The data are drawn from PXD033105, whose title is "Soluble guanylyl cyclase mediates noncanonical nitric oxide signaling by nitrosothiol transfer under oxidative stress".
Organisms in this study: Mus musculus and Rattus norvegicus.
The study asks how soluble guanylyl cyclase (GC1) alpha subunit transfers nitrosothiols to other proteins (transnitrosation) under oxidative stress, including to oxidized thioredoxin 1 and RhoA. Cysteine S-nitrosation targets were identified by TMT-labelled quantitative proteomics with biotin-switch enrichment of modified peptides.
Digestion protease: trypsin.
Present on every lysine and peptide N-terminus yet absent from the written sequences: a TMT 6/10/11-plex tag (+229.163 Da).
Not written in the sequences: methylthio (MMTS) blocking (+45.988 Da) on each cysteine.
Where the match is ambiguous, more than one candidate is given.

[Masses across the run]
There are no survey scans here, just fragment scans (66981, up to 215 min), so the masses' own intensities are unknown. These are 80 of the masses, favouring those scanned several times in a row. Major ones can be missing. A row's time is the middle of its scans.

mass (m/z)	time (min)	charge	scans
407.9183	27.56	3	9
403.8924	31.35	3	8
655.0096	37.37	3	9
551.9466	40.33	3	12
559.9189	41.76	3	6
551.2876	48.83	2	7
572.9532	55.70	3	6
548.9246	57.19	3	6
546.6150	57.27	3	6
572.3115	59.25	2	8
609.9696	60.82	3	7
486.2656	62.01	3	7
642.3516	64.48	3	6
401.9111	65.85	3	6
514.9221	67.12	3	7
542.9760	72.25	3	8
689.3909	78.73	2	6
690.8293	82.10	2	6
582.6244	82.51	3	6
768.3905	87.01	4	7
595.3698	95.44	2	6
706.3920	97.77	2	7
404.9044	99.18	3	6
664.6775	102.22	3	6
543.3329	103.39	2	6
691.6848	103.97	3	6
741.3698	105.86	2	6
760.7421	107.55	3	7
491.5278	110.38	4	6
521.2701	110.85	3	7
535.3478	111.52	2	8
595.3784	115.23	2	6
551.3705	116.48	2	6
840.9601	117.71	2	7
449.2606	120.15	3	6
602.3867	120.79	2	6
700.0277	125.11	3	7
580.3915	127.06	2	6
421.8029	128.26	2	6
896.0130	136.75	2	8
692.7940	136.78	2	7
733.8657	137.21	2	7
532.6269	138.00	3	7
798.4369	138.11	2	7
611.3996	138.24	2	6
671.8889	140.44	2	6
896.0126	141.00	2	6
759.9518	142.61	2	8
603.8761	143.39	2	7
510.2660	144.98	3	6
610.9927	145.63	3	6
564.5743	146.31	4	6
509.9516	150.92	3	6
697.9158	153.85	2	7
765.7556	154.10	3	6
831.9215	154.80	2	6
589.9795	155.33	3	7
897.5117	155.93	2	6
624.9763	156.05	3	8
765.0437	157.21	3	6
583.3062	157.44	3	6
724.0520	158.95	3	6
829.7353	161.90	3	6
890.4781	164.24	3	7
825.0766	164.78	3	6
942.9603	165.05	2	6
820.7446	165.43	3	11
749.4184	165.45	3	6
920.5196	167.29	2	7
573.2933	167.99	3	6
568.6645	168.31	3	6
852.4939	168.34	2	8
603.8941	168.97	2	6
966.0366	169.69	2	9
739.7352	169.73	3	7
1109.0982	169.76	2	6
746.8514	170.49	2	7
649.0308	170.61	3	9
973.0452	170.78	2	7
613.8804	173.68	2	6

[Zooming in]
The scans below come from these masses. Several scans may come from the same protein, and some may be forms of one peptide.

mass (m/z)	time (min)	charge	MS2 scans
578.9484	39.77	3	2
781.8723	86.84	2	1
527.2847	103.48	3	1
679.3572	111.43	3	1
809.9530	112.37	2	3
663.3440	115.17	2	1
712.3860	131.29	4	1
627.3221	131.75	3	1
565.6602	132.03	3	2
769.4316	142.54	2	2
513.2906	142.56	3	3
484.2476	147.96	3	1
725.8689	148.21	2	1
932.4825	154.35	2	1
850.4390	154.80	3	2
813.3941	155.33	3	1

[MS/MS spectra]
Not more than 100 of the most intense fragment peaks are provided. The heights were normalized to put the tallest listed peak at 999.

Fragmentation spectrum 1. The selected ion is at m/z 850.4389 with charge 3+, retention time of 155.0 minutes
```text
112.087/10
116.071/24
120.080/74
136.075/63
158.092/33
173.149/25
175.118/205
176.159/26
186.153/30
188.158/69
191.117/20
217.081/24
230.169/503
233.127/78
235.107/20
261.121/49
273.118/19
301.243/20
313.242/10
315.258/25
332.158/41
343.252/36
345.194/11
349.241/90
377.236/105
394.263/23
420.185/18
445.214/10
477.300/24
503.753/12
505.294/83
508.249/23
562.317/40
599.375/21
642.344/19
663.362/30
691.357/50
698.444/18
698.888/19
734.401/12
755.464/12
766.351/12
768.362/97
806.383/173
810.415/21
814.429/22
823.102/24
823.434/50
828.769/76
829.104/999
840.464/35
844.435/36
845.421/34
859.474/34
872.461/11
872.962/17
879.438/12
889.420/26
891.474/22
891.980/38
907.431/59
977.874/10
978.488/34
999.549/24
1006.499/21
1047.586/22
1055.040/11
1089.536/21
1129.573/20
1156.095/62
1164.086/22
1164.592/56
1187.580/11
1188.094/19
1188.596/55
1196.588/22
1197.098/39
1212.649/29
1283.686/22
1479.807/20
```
Labelled peaks: y(1) = 175.118, y(4) = 508.249, y(6) = 768.362, y(8) = 1212.649, y(9) = 1283.686, y(9)^2+ = 642.344, y(10)^2+ = 698.888, y(13)^2+ = 872.461, b(1) = 377.236, b(2) = 505.294, b(3) = 562.317, b(4) = 691.357, b(5) = 806.383, b(6) = 907.431, b(7) = 1006.499, b(12)^2+ = 891.474, b(17)^2+ = 1188.094, y(1)-17 = 158.092, y(2)-17 = 273.118, y(3)-17 = 420.185, y(11)-64 = 1479.807, y(13)-64^2+ = 840.464, b(6)-18 = 889.420, b(8)-64 = 1089.536, a(1) = 349.241, a(2) = 477.300, a(4) = 663.362, a(6) = 879.438, p-64^3+ = 829.104, p-18^3+ = 844.435, internal PYA = 332.158, imm R-17 = 112.087, imm F = 120.080, imm Y = 136.075, tag ion = 230.169, y(13)^2+ iso1 = 872.962, b(12)^2+ iso1 = 891.980
Likeliest peptide: FQGEDTVM[Oxidation]IASKPYAFDR
Chance of being right: 99%
Protein: Kinesin-1 heavy chain (Kif5b, Q2PQA9, Rattus norvegicus)

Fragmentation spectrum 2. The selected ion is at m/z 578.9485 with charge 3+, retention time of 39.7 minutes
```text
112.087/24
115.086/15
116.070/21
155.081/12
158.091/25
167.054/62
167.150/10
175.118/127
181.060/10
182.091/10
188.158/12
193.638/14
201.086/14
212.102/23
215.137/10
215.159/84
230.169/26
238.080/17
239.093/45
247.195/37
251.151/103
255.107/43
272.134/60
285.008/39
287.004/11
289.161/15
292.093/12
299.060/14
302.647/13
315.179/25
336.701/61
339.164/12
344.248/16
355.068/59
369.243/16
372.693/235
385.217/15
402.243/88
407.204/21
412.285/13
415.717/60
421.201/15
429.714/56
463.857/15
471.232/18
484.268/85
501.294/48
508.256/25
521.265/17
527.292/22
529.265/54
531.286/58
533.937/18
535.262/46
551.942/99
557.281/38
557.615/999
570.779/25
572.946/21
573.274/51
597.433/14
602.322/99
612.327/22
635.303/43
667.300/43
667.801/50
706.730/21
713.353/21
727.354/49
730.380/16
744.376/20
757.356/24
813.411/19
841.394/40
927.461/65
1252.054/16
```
Labelled peaks: y(1) = 175.118, y(2) = 289.161, y(3) = 402.243, y(4) = 531.286, y(5) = 602.322, y(6) = 730.380, b(1)^2+ = 193.638, b(2) = 501.294, b(2)^2+ = 251.151, b(3)^2+ = 315.179, b(4) = 744.376, b(4)^2+ = 372.693, b(5)^2+ = 429.714, b(9)^2+ = 667.300, y(1)-17 = 158.091, y(2)-17 = 272.134, y(3)-17 = 385.217, y(6)-17 = 713.353, y(7)-64 = 813.411, y(8)-64 = 927.461, b(2)-17 = 484.268, b(3)-17 = 612.327, b(4)-17 = 727.354, b(5)-17 = 841.394, b(5)-17^2+ = 421.201, p-64^3+ = 557.615, p-18^3+ = 572.946, p-17^3+ = 573.274, imm R-17 = 112.087, tag ion = 230.169, b(9)^2+ iso1 = 667.801
Likeliest peptide: RDQDNM[Oxidation]QAELNR
Chance of being right: 99%
Protein: Kinesin-1 heavy chain (Kif5b, Q2PQA9, Rattus norvegicus)

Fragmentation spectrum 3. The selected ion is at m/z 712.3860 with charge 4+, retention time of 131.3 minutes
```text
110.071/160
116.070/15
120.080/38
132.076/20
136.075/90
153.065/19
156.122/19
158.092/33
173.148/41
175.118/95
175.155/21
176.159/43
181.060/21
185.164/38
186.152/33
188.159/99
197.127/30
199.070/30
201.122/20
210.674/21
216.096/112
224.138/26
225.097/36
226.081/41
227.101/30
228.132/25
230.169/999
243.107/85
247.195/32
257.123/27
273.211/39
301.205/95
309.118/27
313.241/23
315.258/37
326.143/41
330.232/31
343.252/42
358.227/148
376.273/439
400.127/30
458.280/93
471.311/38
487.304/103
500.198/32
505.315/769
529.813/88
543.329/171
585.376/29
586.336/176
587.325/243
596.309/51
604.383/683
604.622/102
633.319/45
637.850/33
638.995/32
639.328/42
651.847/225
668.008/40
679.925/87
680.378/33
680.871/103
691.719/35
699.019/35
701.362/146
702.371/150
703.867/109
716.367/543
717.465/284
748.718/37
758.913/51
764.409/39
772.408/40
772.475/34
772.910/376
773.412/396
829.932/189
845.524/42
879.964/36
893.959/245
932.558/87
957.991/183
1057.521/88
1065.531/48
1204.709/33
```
Labelled peaks: y(1) = 376.273, y(2) = 505.315, y(3) = 604.383, y(4) = 717.465, y(5) = 845.524, y(6) = 932.558, b(1) = 358.227, b(2) = 471.311, b(3) = 586.336, b(4) = 701.362, b(5)^2+ = 529.813, b(6)^2+ = 587.325, b(7)^2+ = 651.847, b(8)^2+ = 716.367, b(9)^2+ = 772.910, b(10)^2+ = 829.932, b(11)^2+ = 893.959, b(12)^2+ = 957.991, b(14)^2+ = 1065.531, y(2)-18 = 487.304, a(1) = 330.232, internal QS = 216.096, internal IN = 228.132, internal NQ = 243.107, internal QQ = 257.123, tag ion = 230.169, b(9)^2+ iso1 = 773.412
Likeliest peptide: QLDDKDEEINQQSQLVEK
Chance of being right: 99%
Protein: Kinesin-1 heavy chain (Kif5b, Q2PQA9, Rattus norvegicus)

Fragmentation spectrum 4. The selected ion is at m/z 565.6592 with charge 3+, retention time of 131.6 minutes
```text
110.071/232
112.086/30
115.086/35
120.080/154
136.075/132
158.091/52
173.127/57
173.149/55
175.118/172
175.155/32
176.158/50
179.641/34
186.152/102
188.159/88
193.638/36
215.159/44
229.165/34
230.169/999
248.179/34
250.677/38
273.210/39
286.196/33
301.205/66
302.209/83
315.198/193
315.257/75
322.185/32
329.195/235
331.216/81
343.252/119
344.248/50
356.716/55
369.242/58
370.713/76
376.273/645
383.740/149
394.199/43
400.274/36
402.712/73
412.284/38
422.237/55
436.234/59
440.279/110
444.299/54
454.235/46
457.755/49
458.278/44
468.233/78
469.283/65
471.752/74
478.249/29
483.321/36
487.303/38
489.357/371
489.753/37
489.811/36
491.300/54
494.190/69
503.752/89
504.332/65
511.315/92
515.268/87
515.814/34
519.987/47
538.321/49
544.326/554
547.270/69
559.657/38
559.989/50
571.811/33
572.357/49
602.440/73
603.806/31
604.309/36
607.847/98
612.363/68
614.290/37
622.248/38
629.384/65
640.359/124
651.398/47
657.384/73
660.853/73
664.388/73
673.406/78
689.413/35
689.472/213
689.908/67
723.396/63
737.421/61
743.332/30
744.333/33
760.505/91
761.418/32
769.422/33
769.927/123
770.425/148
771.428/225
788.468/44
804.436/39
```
Labelled peaks: y(1) = 376.273, y(2) = 489.357, y(3) = 602.440, y(4) = 689.472, y(5) = 760.505, b(1)^2+ = 193.638, b(4) = 657.384, b(4)^2+ = 329.195, b(5)^2+ = 402.712, b(6)^2+ = 468.233, b(7)^2+ = 503.752, b(8)^2+ = 547.270, b(9)^2+ = 603.806, b(2)-17 = 440.279, b(3)-17 = 511.315, b(4)-17 = 640.359, b(5)-17^2+ = 394.199, p-64^3+ = 544.326, p-18^3+ = 559.657, imm R-17 = 112.086, tag ion = 230.169, p-18^3+ iso1 = 559.989, b(9)^2+ iso1 = 604.309
Likeliest peptide: RAAEM[Oxidation]MASLLK
Chance of being right: 85%
Other possibilities: RAAEMM[Oxidation]ASLLK (prob. 10%)
Protein: Kinesin-1 heavy chain (Kif5b, Q2PQA9, Rattus norvegicus)

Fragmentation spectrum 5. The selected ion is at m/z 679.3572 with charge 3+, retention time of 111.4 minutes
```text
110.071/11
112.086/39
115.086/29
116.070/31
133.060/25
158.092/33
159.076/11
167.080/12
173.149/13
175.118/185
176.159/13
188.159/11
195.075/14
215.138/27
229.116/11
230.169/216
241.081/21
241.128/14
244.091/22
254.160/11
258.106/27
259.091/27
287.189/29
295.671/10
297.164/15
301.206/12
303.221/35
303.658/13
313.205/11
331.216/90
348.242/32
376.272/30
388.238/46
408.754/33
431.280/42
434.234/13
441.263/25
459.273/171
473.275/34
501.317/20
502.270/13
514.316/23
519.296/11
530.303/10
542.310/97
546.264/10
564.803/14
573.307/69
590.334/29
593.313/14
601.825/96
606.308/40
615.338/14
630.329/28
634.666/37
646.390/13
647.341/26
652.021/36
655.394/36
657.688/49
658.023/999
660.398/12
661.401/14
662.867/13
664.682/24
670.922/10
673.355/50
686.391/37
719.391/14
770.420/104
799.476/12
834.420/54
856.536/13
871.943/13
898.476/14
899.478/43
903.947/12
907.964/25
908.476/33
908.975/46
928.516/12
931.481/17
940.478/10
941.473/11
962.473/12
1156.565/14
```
Labelled peaks: y(1) = 175.118, y(4) = 519.296, y(5) = 590.334, y(5)^2+ = 295.671, y(7)^2+ = 408.754, y(8)^2+ = 473.275, y(10)^2+ = 601.825, b(1) = 331.216, b(2) = 459.273, b(3) = 606.308, b(4) = 719.391, b(5) = 834.420, b(6) = 962.473, b(14)^2+ = 931.481, y(1)-17 = 158.092, y(2)-18 = 313.205, y(4)-17 = 502.270, y(5)-17 = 573.307, y(6)-17 = 686.391, y(7)-17 = 799.476, y(8)-17 = 928.516, y(10)-17^2+ = 593.313, b(2)-18 = 441.263, b(3)-64 = 542.310, b(4)-64 = 655.394, b(5)-64 = 770.420, b(6)-64 = 898.476, b(8)-64 = 1156.565, a(1) = 303.221, a(2) = 431.280, p-64^3+ = 658.023, p-18^3+ = 673.355, imm R-17 = 112.086, tag ion = 230.169
Likeliest peptide: TQM[Oxidation]LDQEELLASTRR
Chance of being right: 99%
Protein: Kinesin-1 heavy chain (Kif5b, Q2PQA9, Rattus norvegicus)

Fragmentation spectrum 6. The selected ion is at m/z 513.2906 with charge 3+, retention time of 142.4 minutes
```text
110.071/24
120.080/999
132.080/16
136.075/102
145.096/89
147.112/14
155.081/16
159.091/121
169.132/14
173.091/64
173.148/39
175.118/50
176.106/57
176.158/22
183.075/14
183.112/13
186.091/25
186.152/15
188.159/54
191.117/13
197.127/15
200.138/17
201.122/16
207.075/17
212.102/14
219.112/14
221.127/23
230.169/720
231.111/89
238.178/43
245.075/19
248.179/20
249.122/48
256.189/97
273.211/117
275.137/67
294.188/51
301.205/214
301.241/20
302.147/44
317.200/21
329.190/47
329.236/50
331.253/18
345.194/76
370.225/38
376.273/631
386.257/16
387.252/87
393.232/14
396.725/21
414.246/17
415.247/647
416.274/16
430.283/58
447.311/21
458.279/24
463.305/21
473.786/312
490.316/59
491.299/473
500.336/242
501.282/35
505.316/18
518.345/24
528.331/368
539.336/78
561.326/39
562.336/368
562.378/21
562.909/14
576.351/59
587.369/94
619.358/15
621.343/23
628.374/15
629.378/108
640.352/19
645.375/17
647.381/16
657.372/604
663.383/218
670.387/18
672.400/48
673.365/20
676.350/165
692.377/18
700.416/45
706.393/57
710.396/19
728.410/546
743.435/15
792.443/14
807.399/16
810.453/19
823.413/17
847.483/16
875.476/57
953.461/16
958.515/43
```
Labelled peaks: y(1) = 376.273, y(2) = 491.299, y(3) = 562.336, y(4) = 663.383, y(5) = 810.453, b(1) = 301.205, b(2) = 415.247, b(3) = 528.331, b(4) = 657.372, b(5) = 728.410, b(6) = 875.476, y(4)-18 = 645.375, y(5)-18 = 792.443, y(5)-18^2+ = 396.725, b(4)-17 = 640.352, b(5)-18 = 710.396, b(7)-18 = 958.515, a(1) = 273.211, a(2) = 387.252, a(3) = 500.336, a(4) = 629.378, a(5) = 700.416, a(6) = 847.483, internal TA-28 = 145.096, internal TA-18 = 155.081, internal TA = 173.091, internal AF-28 = 191.117, internal AF = 219.112, internal FT-28 = 221.127, internal FT-18 = 231.111, internal FT = 249.122, imm F = 120.080, tag ion = 230.169
Likeliest peptide: ANLEAFTADK
Chance of being right: 99%
Protein: Kinesin-1 heavy chain (Kif5b, Q2PQA9, Rattus norvegicus)

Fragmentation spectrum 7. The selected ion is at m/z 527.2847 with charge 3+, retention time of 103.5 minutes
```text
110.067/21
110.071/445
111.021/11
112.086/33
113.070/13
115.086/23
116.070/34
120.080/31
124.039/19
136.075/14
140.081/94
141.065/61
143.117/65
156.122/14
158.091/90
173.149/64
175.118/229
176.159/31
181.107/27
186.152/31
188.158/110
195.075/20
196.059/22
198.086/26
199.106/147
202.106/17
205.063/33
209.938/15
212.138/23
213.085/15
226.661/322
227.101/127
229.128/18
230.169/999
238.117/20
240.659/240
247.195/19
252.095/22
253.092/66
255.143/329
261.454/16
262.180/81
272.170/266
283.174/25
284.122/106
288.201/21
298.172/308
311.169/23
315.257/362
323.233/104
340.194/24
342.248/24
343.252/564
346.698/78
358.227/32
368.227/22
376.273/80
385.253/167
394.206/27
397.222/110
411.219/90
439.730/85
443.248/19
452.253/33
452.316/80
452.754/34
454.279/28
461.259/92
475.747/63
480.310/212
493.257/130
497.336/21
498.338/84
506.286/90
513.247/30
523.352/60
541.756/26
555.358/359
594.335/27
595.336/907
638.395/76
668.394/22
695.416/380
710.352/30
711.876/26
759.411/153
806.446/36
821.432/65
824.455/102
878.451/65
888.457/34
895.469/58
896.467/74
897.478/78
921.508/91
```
Labelled peaks: y(1) = 175.118, y(2) = 272.170, y(3) = 385.253, y(4) = 498.338, y(5) = 555.358, y(7) = 759.411, y(8) = 888.457, y(9)^2+ = 493.257, b(1) = 343.252, b(2) = 480.310, b(2)^2+ = 240.659, b(3) = 595.336, b(3)^2+ = 298.172, b(4)^2+ = 346.698, b(5) = 821.432, b(5)^2+ = 411.219, b(6) = 878.451, b(6)^2+ = 439.730, b(7)^2+ = 513.247, b(8)^2+ = 541.756, y(1)-17 = 158.091, y(2)-17 = 255.143, y(3)-17 = 368.227, y(6)-64 = 638.395, y(7)-64 = 695.416, y(8)-64 = 824.455, y(9)-64 = 921.508, y(9)-64^2+ = 461.259, a(1) = 315.257, a(2) = 452.316, internal PE-28 = 199.106, internal GM[Oxidation] = 205.063, internal DP = 213.085, internal PE = 227.101, internal HD = 253.092, internal PEG = 284.122, imm H = 110.071, imm R-17 = 112.086, tag ion = 230.169
Likeliest peptide: LHDPEGM[Oxidation]GIIPR
Chance of being right: 99%
Protein: Kinesin-1 heavy chain (Kif5b, Q2PQA9, Rattus norvegicus)

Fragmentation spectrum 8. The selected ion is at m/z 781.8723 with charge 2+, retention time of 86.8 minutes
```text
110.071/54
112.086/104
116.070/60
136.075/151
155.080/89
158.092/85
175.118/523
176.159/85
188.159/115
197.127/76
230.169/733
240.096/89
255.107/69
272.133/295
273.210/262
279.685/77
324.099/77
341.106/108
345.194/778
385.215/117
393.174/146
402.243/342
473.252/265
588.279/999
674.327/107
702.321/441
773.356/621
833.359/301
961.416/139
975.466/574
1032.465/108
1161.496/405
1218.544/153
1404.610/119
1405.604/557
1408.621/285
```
Labelled peaks: y(1) = 175.118, y(3) = 402.243, y(8) = 975.466, y(10) = 1218.544, b(1) = 345.194, b(2) = 473.252, b(3) = 588.279, b(4) = 702.321, b(5) = 833.359, b(6) = 961.416, b(8) = 1161.496, y(1)-17 = 158.092, y(2)-17 = 272.133, y(3)-17 = 385.215, a(4) = 674.327, p-17^2+ = 773.356, imm R-17 = 112.086, tag ion = 230.169
Likeliest peptide: DQDNMQAELNR
Chance of being right: 99%
Protein: Kinesin-1 heavy chain (Kif5b, Q2PQA9, Rattus norvegicus)

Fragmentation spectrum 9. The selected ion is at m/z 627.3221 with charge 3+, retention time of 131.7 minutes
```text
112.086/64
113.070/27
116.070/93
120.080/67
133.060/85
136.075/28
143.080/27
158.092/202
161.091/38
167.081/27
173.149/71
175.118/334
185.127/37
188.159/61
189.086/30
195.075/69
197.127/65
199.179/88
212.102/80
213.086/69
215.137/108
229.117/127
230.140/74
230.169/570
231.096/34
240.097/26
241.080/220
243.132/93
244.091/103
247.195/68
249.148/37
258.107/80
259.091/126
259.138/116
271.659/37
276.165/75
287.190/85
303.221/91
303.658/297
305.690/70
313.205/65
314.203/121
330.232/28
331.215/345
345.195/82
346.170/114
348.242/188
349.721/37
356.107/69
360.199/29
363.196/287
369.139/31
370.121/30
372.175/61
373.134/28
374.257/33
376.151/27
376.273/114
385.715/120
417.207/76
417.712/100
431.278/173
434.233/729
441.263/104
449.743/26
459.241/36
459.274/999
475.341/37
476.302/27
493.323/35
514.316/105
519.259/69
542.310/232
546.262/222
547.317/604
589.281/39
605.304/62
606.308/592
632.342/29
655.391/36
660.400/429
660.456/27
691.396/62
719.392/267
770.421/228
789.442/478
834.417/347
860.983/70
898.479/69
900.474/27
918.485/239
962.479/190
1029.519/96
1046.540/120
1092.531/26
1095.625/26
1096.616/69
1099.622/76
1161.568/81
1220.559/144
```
Compared with scan 5, the neutral mass is about 156.11 Da lighter. The peaks in common include that scan's b(1), b(2), b(3), b(4), b(5), b(6) and y(1). Moved by the same mass: scan 5's y(4) to 363.196 (y(3) here), y(5) to 434.233 (y(4) here).
Labelled peaks: y(1) = 175.118, y(2) = 276.165, y(3) = 363.196, y(4) = 434.233, y(5) = 547.317, y(6) = 660.400, y(7) = 789.442, y(8) = 918.485, y(9) = 1046.540, y(10) = 1161.568, b(1) = 331.215, b(2) = 459.274, b(3) = 606.308, b(4) = 719.392, b(5) = 834.417, b(6) = 962.479, b(8) = 1220.559, y(1)-17 = 158.092, y(2)-17 = 259.138, y(3)-17 = 346.170, y(4)-17 = 417.207, y(8)-18 = 900.474, y(9)-17 = 1029.519, b(2)-18 = 441.263, b(3)-64 = 542.310, b(3)-17 = 589.281, b(4)-64 = 655.391, b(5)-64 = 770.421, b(6)-64 = 898.479, a(1) = 303.221, a(2) = 431.278, a(4) = 691.396, internal ST-28 = 161.091, internal LA = 185.127, internal ST = 189.086, internal EL-28 = 215.137, internal LD = 229.117, internal EE-28 = 231.096, internal QE-18 = 240.097, internal EE-18 = 241.080, internal EL = 243.132, internal DQ = 244.091, internal QE = 258.107, internal EE = 259.091, internal EEL = 372.175, internal DQE = 373.134, internal M[Oxidation]LD = 376.151, imm R-17 = 112.086, tag ion = 230.169
Likeliest peptide: TQM[Oxidation]LDQEELLASTR
Chance of being right: 99%
Protein: Kinesin-1 heavy chain (Kif5b, Q2PQA9, Rattus norvegicus)

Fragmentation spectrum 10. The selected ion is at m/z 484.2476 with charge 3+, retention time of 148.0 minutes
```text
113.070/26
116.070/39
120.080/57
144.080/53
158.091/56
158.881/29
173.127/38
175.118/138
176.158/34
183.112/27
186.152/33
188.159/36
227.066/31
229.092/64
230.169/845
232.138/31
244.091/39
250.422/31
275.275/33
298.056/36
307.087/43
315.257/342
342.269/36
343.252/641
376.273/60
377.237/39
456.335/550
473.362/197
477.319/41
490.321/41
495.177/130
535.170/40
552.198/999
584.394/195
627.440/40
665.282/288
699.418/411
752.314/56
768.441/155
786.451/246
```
Labelled peaks: y(1) = 175.118, y(4) = 495.177, y(5) = 552.198, y(6) = 665.282, y(7) = 752.314, b(1) = 343.252, b(2) = 456.335, b(3) = 584.394, b(4) = 699.418, b(5) = 786.451, y(1)-17 = 158.091, y(2)-17 = 307.087, y(5)-17 = 535.170, b(5)-18 = 768.441, a(1) = 315.257, internal GGN = 229.092, internal QD = 244.091, tag ion = 230.169
Likeliest peptide: ILQDSLGGNCR
Chance of being right: 99%
Protein: Kinesin-1 heavy chain (Kif5b, Q2PQA9, Rattus norvegicus) (or a close relative)

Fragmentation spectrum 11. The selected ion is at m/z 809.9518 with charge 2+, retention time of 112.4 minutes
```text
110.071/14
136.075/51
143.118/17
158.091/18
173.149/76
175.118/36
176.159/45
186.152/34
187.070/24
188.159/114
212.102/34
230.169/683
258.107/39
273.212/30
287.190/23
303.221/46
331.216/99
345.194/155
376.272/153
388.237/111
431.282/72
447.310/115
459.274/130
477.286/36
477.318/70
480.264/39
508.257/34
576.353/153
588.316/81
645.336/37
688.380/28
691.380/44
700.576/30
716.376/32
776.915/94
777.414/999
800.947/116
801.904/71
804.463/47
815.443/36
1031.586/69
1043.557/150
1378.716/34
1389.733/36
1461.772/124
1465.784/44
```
Labelled peaks: y(1) = 376.272, y(2) = 447.310, y(3) = 576.353, y(4) = 691.380, y(5) = 804.463, y(8) = 1031.586, b(1) = 331.216, b(2) = 388.237, b(3) = 459.274, b(4) = 588.316, b(5) = 645.336, b(6) = 716.376, b(7) = 815.443, b(9) = 1043.557, a(1) = 303.221, a(3) = 431.282, a(6) = 688.380, p-18^2+ = 800.947, internal GAE = 258.107, tag ion = 230.169
Likeliest peptide: TGAEGAVLDEAK
Chance of being right: 99%
Protein: Kinesin-1 heavy chain (Kif5b, Q2PQA9, Rattus norvegicus) (or a close relative)

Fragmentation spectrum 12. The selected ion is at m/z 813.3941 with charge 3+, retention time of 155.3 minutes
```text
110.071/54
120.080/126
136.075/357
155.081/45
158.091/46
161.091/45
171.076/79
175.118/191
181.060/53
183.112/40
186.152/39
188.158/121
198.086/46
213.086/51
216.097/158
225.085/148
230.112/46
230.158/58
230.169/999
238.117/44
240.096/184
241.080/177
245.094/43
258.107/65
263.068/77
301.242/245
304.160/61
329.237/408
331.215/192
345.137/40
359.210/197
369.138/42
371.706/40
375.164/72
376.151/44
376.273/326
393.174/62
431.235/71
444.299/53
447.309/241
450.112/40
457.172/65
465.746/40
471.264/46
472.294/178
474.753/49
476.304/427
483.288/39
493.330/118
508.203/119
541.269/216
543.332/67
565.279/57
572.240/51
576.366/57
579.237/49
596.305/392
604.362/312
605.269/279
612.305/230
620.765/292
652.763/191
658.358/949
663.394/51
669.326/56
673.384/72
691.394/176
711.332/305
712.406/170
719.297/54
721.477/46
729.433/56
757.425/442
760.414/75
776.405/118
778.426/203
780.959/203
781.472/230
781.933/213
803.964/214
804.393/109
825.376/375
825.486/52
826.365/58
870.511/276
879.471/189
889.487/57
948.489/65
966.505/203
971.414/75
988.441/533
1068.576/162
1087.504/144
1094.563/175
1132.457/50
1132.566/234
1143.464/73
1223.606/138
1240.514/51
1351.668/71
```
Labelled peaks: y(1) = 376.273, y(2) = 447.309, y(3) = 596.305, y(4) = 711.332, y(5) = 825.376, y(6) = 988.441, y(7) = 1087.504, b(1) = 329.237, b(2) = 476.304, b(3) = 604.362, b(4) = 691.394, b(5) = 778.426, b(6) = 879.471, b(7) = 966.505, b(8) = 1094.563, b(9) = 1223.606, b(10) = 1351.668, y(6)-17 = 971.414, b(4)-18 = 673.384, b(5)-18 = 760.414, b(7)-18 = 948.489, a(1) = 301.242, a(3) = 576.366, a(4) = 663.394, internal SQE = 345.137, internal NDCA = 450.112, imm F = 120.080, imm Y = 136.075, tag ion = 230.169
Likeliest peptide: VFQSSTSQEQVYNDCAK
Chance of being right: 99%
Protein: Kinesin-1 heavy chain (Kif5b, Q2PQA9, Rattus norvegicus)

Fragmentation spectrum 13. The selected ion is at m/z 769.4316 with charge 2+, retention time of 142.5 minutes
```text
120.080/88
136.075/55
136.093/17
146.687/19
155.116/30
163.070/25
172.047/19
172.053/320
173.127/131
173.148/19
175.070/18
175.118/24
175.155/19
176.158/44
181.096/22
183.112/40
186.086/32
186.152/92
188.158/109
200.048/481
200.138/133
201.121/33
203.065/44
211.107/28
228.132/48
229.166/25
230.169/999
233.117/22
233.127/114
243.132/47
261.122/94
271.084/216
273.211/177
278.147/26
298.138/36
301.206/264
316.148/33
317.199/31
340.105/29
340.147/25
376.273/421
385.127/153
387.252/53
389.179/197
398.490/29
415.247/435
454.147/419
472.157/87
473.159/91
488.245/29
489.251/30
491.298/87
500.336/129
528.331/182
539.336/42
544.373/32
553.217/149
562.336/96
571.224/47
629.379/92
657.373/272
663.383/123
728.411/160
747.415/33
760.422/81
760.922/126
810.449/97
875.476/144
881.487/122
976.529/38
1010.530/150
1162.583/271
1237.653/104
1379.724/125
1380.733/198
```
Same neutral mass as scan 6, at another charge and at about the same time. Shared peaks include scan 6's b(4), b(5), b(6), y(1), y(2), y(3), y(4) and y(5).
Labelled peaks: y(1) = 376.273, y(2) = 491.298, y(3) = 562.336, y(4) = 663.383, y(5) = 810.449, y(6) = 881.487, y(7) = 1010.530, y(9) = 1237.653, b(1) = 301.206, b(2) = 415.247, b(3) = 528.331, b(4) = 657.373, b(5) = 728.411, b(6) = 875.476, b(7) = 976.529, b(9) = 1162.583, a(1) = 273.211, a(2) = 387.252, a(3) = 500.336, a(4) = 629.379, p-18^2+ = 760.422, p-17^2+ = 760.922, internal NL-28 = 200.138, internal NL = 228.132, internal LE = 243.132, imm F = 120.080, tag ion = 230.169
Likeliest peptide: ANLEAFTADK
Chance of being right: 99%
Protein: Kinesin-1 heavy chain (Kif5b, Q2PQA9, Rattus norvegicus)

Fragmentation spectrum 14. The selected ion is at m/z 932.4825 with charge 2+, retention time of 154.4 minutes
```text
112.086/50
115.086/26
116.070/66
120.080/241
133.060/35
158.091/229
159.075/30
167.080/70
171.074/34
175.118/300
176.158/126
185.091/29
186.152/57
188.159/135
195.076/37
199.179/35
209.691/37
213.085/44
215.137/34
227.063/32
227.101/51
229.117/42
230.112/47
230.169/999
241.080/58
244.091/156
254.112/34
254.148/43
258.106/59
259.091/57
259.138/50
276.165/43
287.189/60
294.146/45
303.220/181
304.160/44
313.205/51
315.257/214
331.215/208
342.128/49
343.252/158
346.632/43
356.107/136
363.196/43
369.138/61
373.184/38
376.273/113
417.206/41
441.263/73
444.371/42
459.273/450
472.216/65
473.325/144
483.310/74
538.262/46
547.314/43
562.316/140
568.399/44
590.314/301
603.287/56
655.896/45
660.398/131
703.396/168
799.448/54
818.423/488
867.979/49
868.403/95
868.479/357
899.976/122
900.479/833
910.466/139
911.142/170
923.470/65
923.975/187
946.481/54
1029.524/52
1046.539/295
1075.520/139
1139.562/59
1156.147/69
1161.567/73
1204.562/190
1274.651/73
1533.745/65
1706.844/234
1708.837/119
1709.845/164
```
Compared with scan 9, this peptide measures about 15.99 Da lighter. Recurring here: scan 9's b(2), y(1), y(2), y(3), y(5), y(6), y(9) and y(10). Shifted by that mass: scan 9's b(3) to 590.314, b(4) to 703.396, b(5) to 818.423, b(6) to 946.481, b(8) to 1204.562.
Labelled peaks: y(1) = 175.118, y(2) = 276.165, y(3) = 363.196, y(5) = 547.314, y(6) = 660.398, y(9) = 1046.539, y(10) = 1161.567, y(11) = 1274.651, y(13) = 1533.745, b(1) = 331.215, b(2) = 459.273, b(3) = 590.314, b(4) = 703.396, b(5) = 818.423, b(6) = 946.481, b(7) = 1075.520, b(8) = 1204.562, y(1)-17 = 158.091, y(2)-17 = 259.138, y(4)-17 = 417.206, y(8)-18 = 900.479, y(9)-17 = 1029.524, b(2)-18 = 441.263, a(1) = 303.220, a(3) = 562.316, p-18^2+ = 923.470, p-17^2+ = 923.975, internal AS = 159.075, internal LD = 229.117, internal QE-28 = 230.112, internal EE-18 = 241.080, internal DQ = 244.091, internal QE = 258.106, internal EE = 259.091, imm R-17 = 112.086, tag ion = 230.169
Likeliest peptide: TQMLDQEELLASTR
Chance of being right: 99%
Protein: Kinesin-1 heavy chain (Kif5b, Q2PQA9, Rattus norvegicus)

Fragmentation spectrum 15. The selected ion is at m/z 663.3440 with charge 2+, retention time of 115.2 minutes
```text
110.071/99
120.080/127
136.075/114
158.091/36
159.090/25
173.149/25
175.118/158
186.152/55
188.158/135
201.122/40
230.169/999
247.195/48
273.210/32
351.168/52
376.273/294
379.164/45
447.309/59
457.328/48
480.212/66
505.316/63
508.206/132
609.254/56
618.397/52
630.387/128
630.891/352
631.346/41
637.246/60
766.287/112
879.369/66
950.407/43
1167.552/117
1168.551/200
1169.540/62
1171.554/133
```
Labelled peaks: y(1) = 376.273, y(2) = 447.309, b(1) = 379.164, b(2) = 508.206, b(3) = 637.246, b(4) = 766.287, b(5) = 879.369, b(6) = 950.407, a(1) = 351.168, a(2) = 480.212, a(3) = 609.254, tag ion = 230.169
Likeliest peptide: CEEELAK
Chance of being right: 50%
Other possibilities: CEEEIAK (prob. 50%)
Protein: Kinesin-1 heavy chain (Kif5b, Q2PQA9, Rattus norvegicus)

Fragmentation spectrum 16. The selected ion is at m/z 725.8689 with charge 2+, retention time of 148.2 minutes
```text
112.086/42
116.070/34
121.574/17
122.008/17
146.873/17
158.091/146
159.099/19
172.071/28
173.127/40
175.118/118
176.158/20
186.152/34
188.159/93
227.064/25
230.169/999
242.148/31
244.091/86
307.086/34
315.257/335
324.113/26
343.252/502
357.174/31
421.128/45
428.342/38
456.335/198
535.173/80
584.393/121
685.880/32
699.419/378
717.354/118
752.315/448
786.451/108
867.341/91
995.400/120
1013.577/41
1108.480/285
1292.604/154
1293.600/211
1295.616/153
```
Same neutral mass as scan 10, in a different charge state and at about the same time. Recurring here: that scan's b(1), b(2), b(3), b(4), b(5), y(1) and y(7).
Labelled peaks: y(1) = 175.118, y(2) = 324.113, y(7) = 752.315, y(8) = 867.341, y(9) = 995.400, y(10) = 1108.480, b(1) = 343.252, b(2) = 456.335, b(3) = 584.393, b(4) = 699.419, b(5) = 786.451, b(8) = 1013.577, y(1)-17 = 158.091, y(2)-17 = 307.086, y(3)-17 = 421.128, y(5)-17 = 535.173, a(1) = 315.257, a(2) = 428.342, p-17^2+ = 717.354, internal GN = 172.071, internal LQ = 242.148, internal QD = 244.091, internal LQD = 357.174, imm R-17 = 112.086, tag ion = 230.169
Likeliest peptide: ILQDSLGGNCR
Chance of being right: 99%
Protein: Kinesin-1 heavy chain (Kif5b, Q2PQA9, Rattus norvegicus) (or a close relative)

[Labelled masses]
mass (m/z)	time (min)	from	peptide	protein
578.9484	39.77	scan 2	RDQDNM[Oxidation]QAELNR	Kif5b
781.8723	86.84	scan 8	DQDNMQAELNR	Kif5b
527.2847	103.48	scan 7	LHDPEGM[Oxidation]GIIPR	Kif5b
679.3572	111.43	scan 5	TQM[Oxidation]LDQEELLASTRR	Kif5b
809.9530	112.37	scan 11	TGAEGAVLDEAK	Kif5b (or a close relative)
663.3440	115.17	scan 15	CEEELAK (I or L uncertain)	Kif5b
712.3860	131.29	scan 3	QLDDKDEEINQQSQLVEK	Kif5b
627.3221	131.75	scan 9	TQM[Oxidation]LDQEELLASTR	Kif5b
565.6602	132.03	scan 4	RAAEM[Oxidation]MASLLK (site uncertain)	Kif5b
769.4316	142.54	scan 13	ANLEAFTADK	Kif5b
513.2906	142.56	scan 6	ANLEAFTADK	Kif5b
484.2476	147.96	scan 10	ILQDSLGGNCR	Kif5b (or a close relative)
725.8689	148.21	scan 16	ILQDSLGGNCR	Kif5b (or a close relative)
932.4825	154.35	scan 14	TQMLDQEELLASTR	Kif5b
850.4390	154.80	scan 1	FQGEDTVM[Oxidation]IASKPYAFDR	Kif5b
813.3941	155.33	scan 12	VFQSSTSQEQVYNDCAK	Kif5b

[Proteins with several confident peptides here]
- Scans 1, 2, 3, 4, 5, 6, 7, 8, 9, 10, 11, 12, 13, 14, 15 and 16: 13 peptides of Kinesin-1 heavy chain (Kif5b, Q2PQA9, Rattus norvegicus). These scans cover residues 33-67, 99-110, 241-252, 285-295, 385-394, 421-427, 431-448, 451-476 and 550-560 of its 963 residues. 2 of the peptides could also come from a close relative.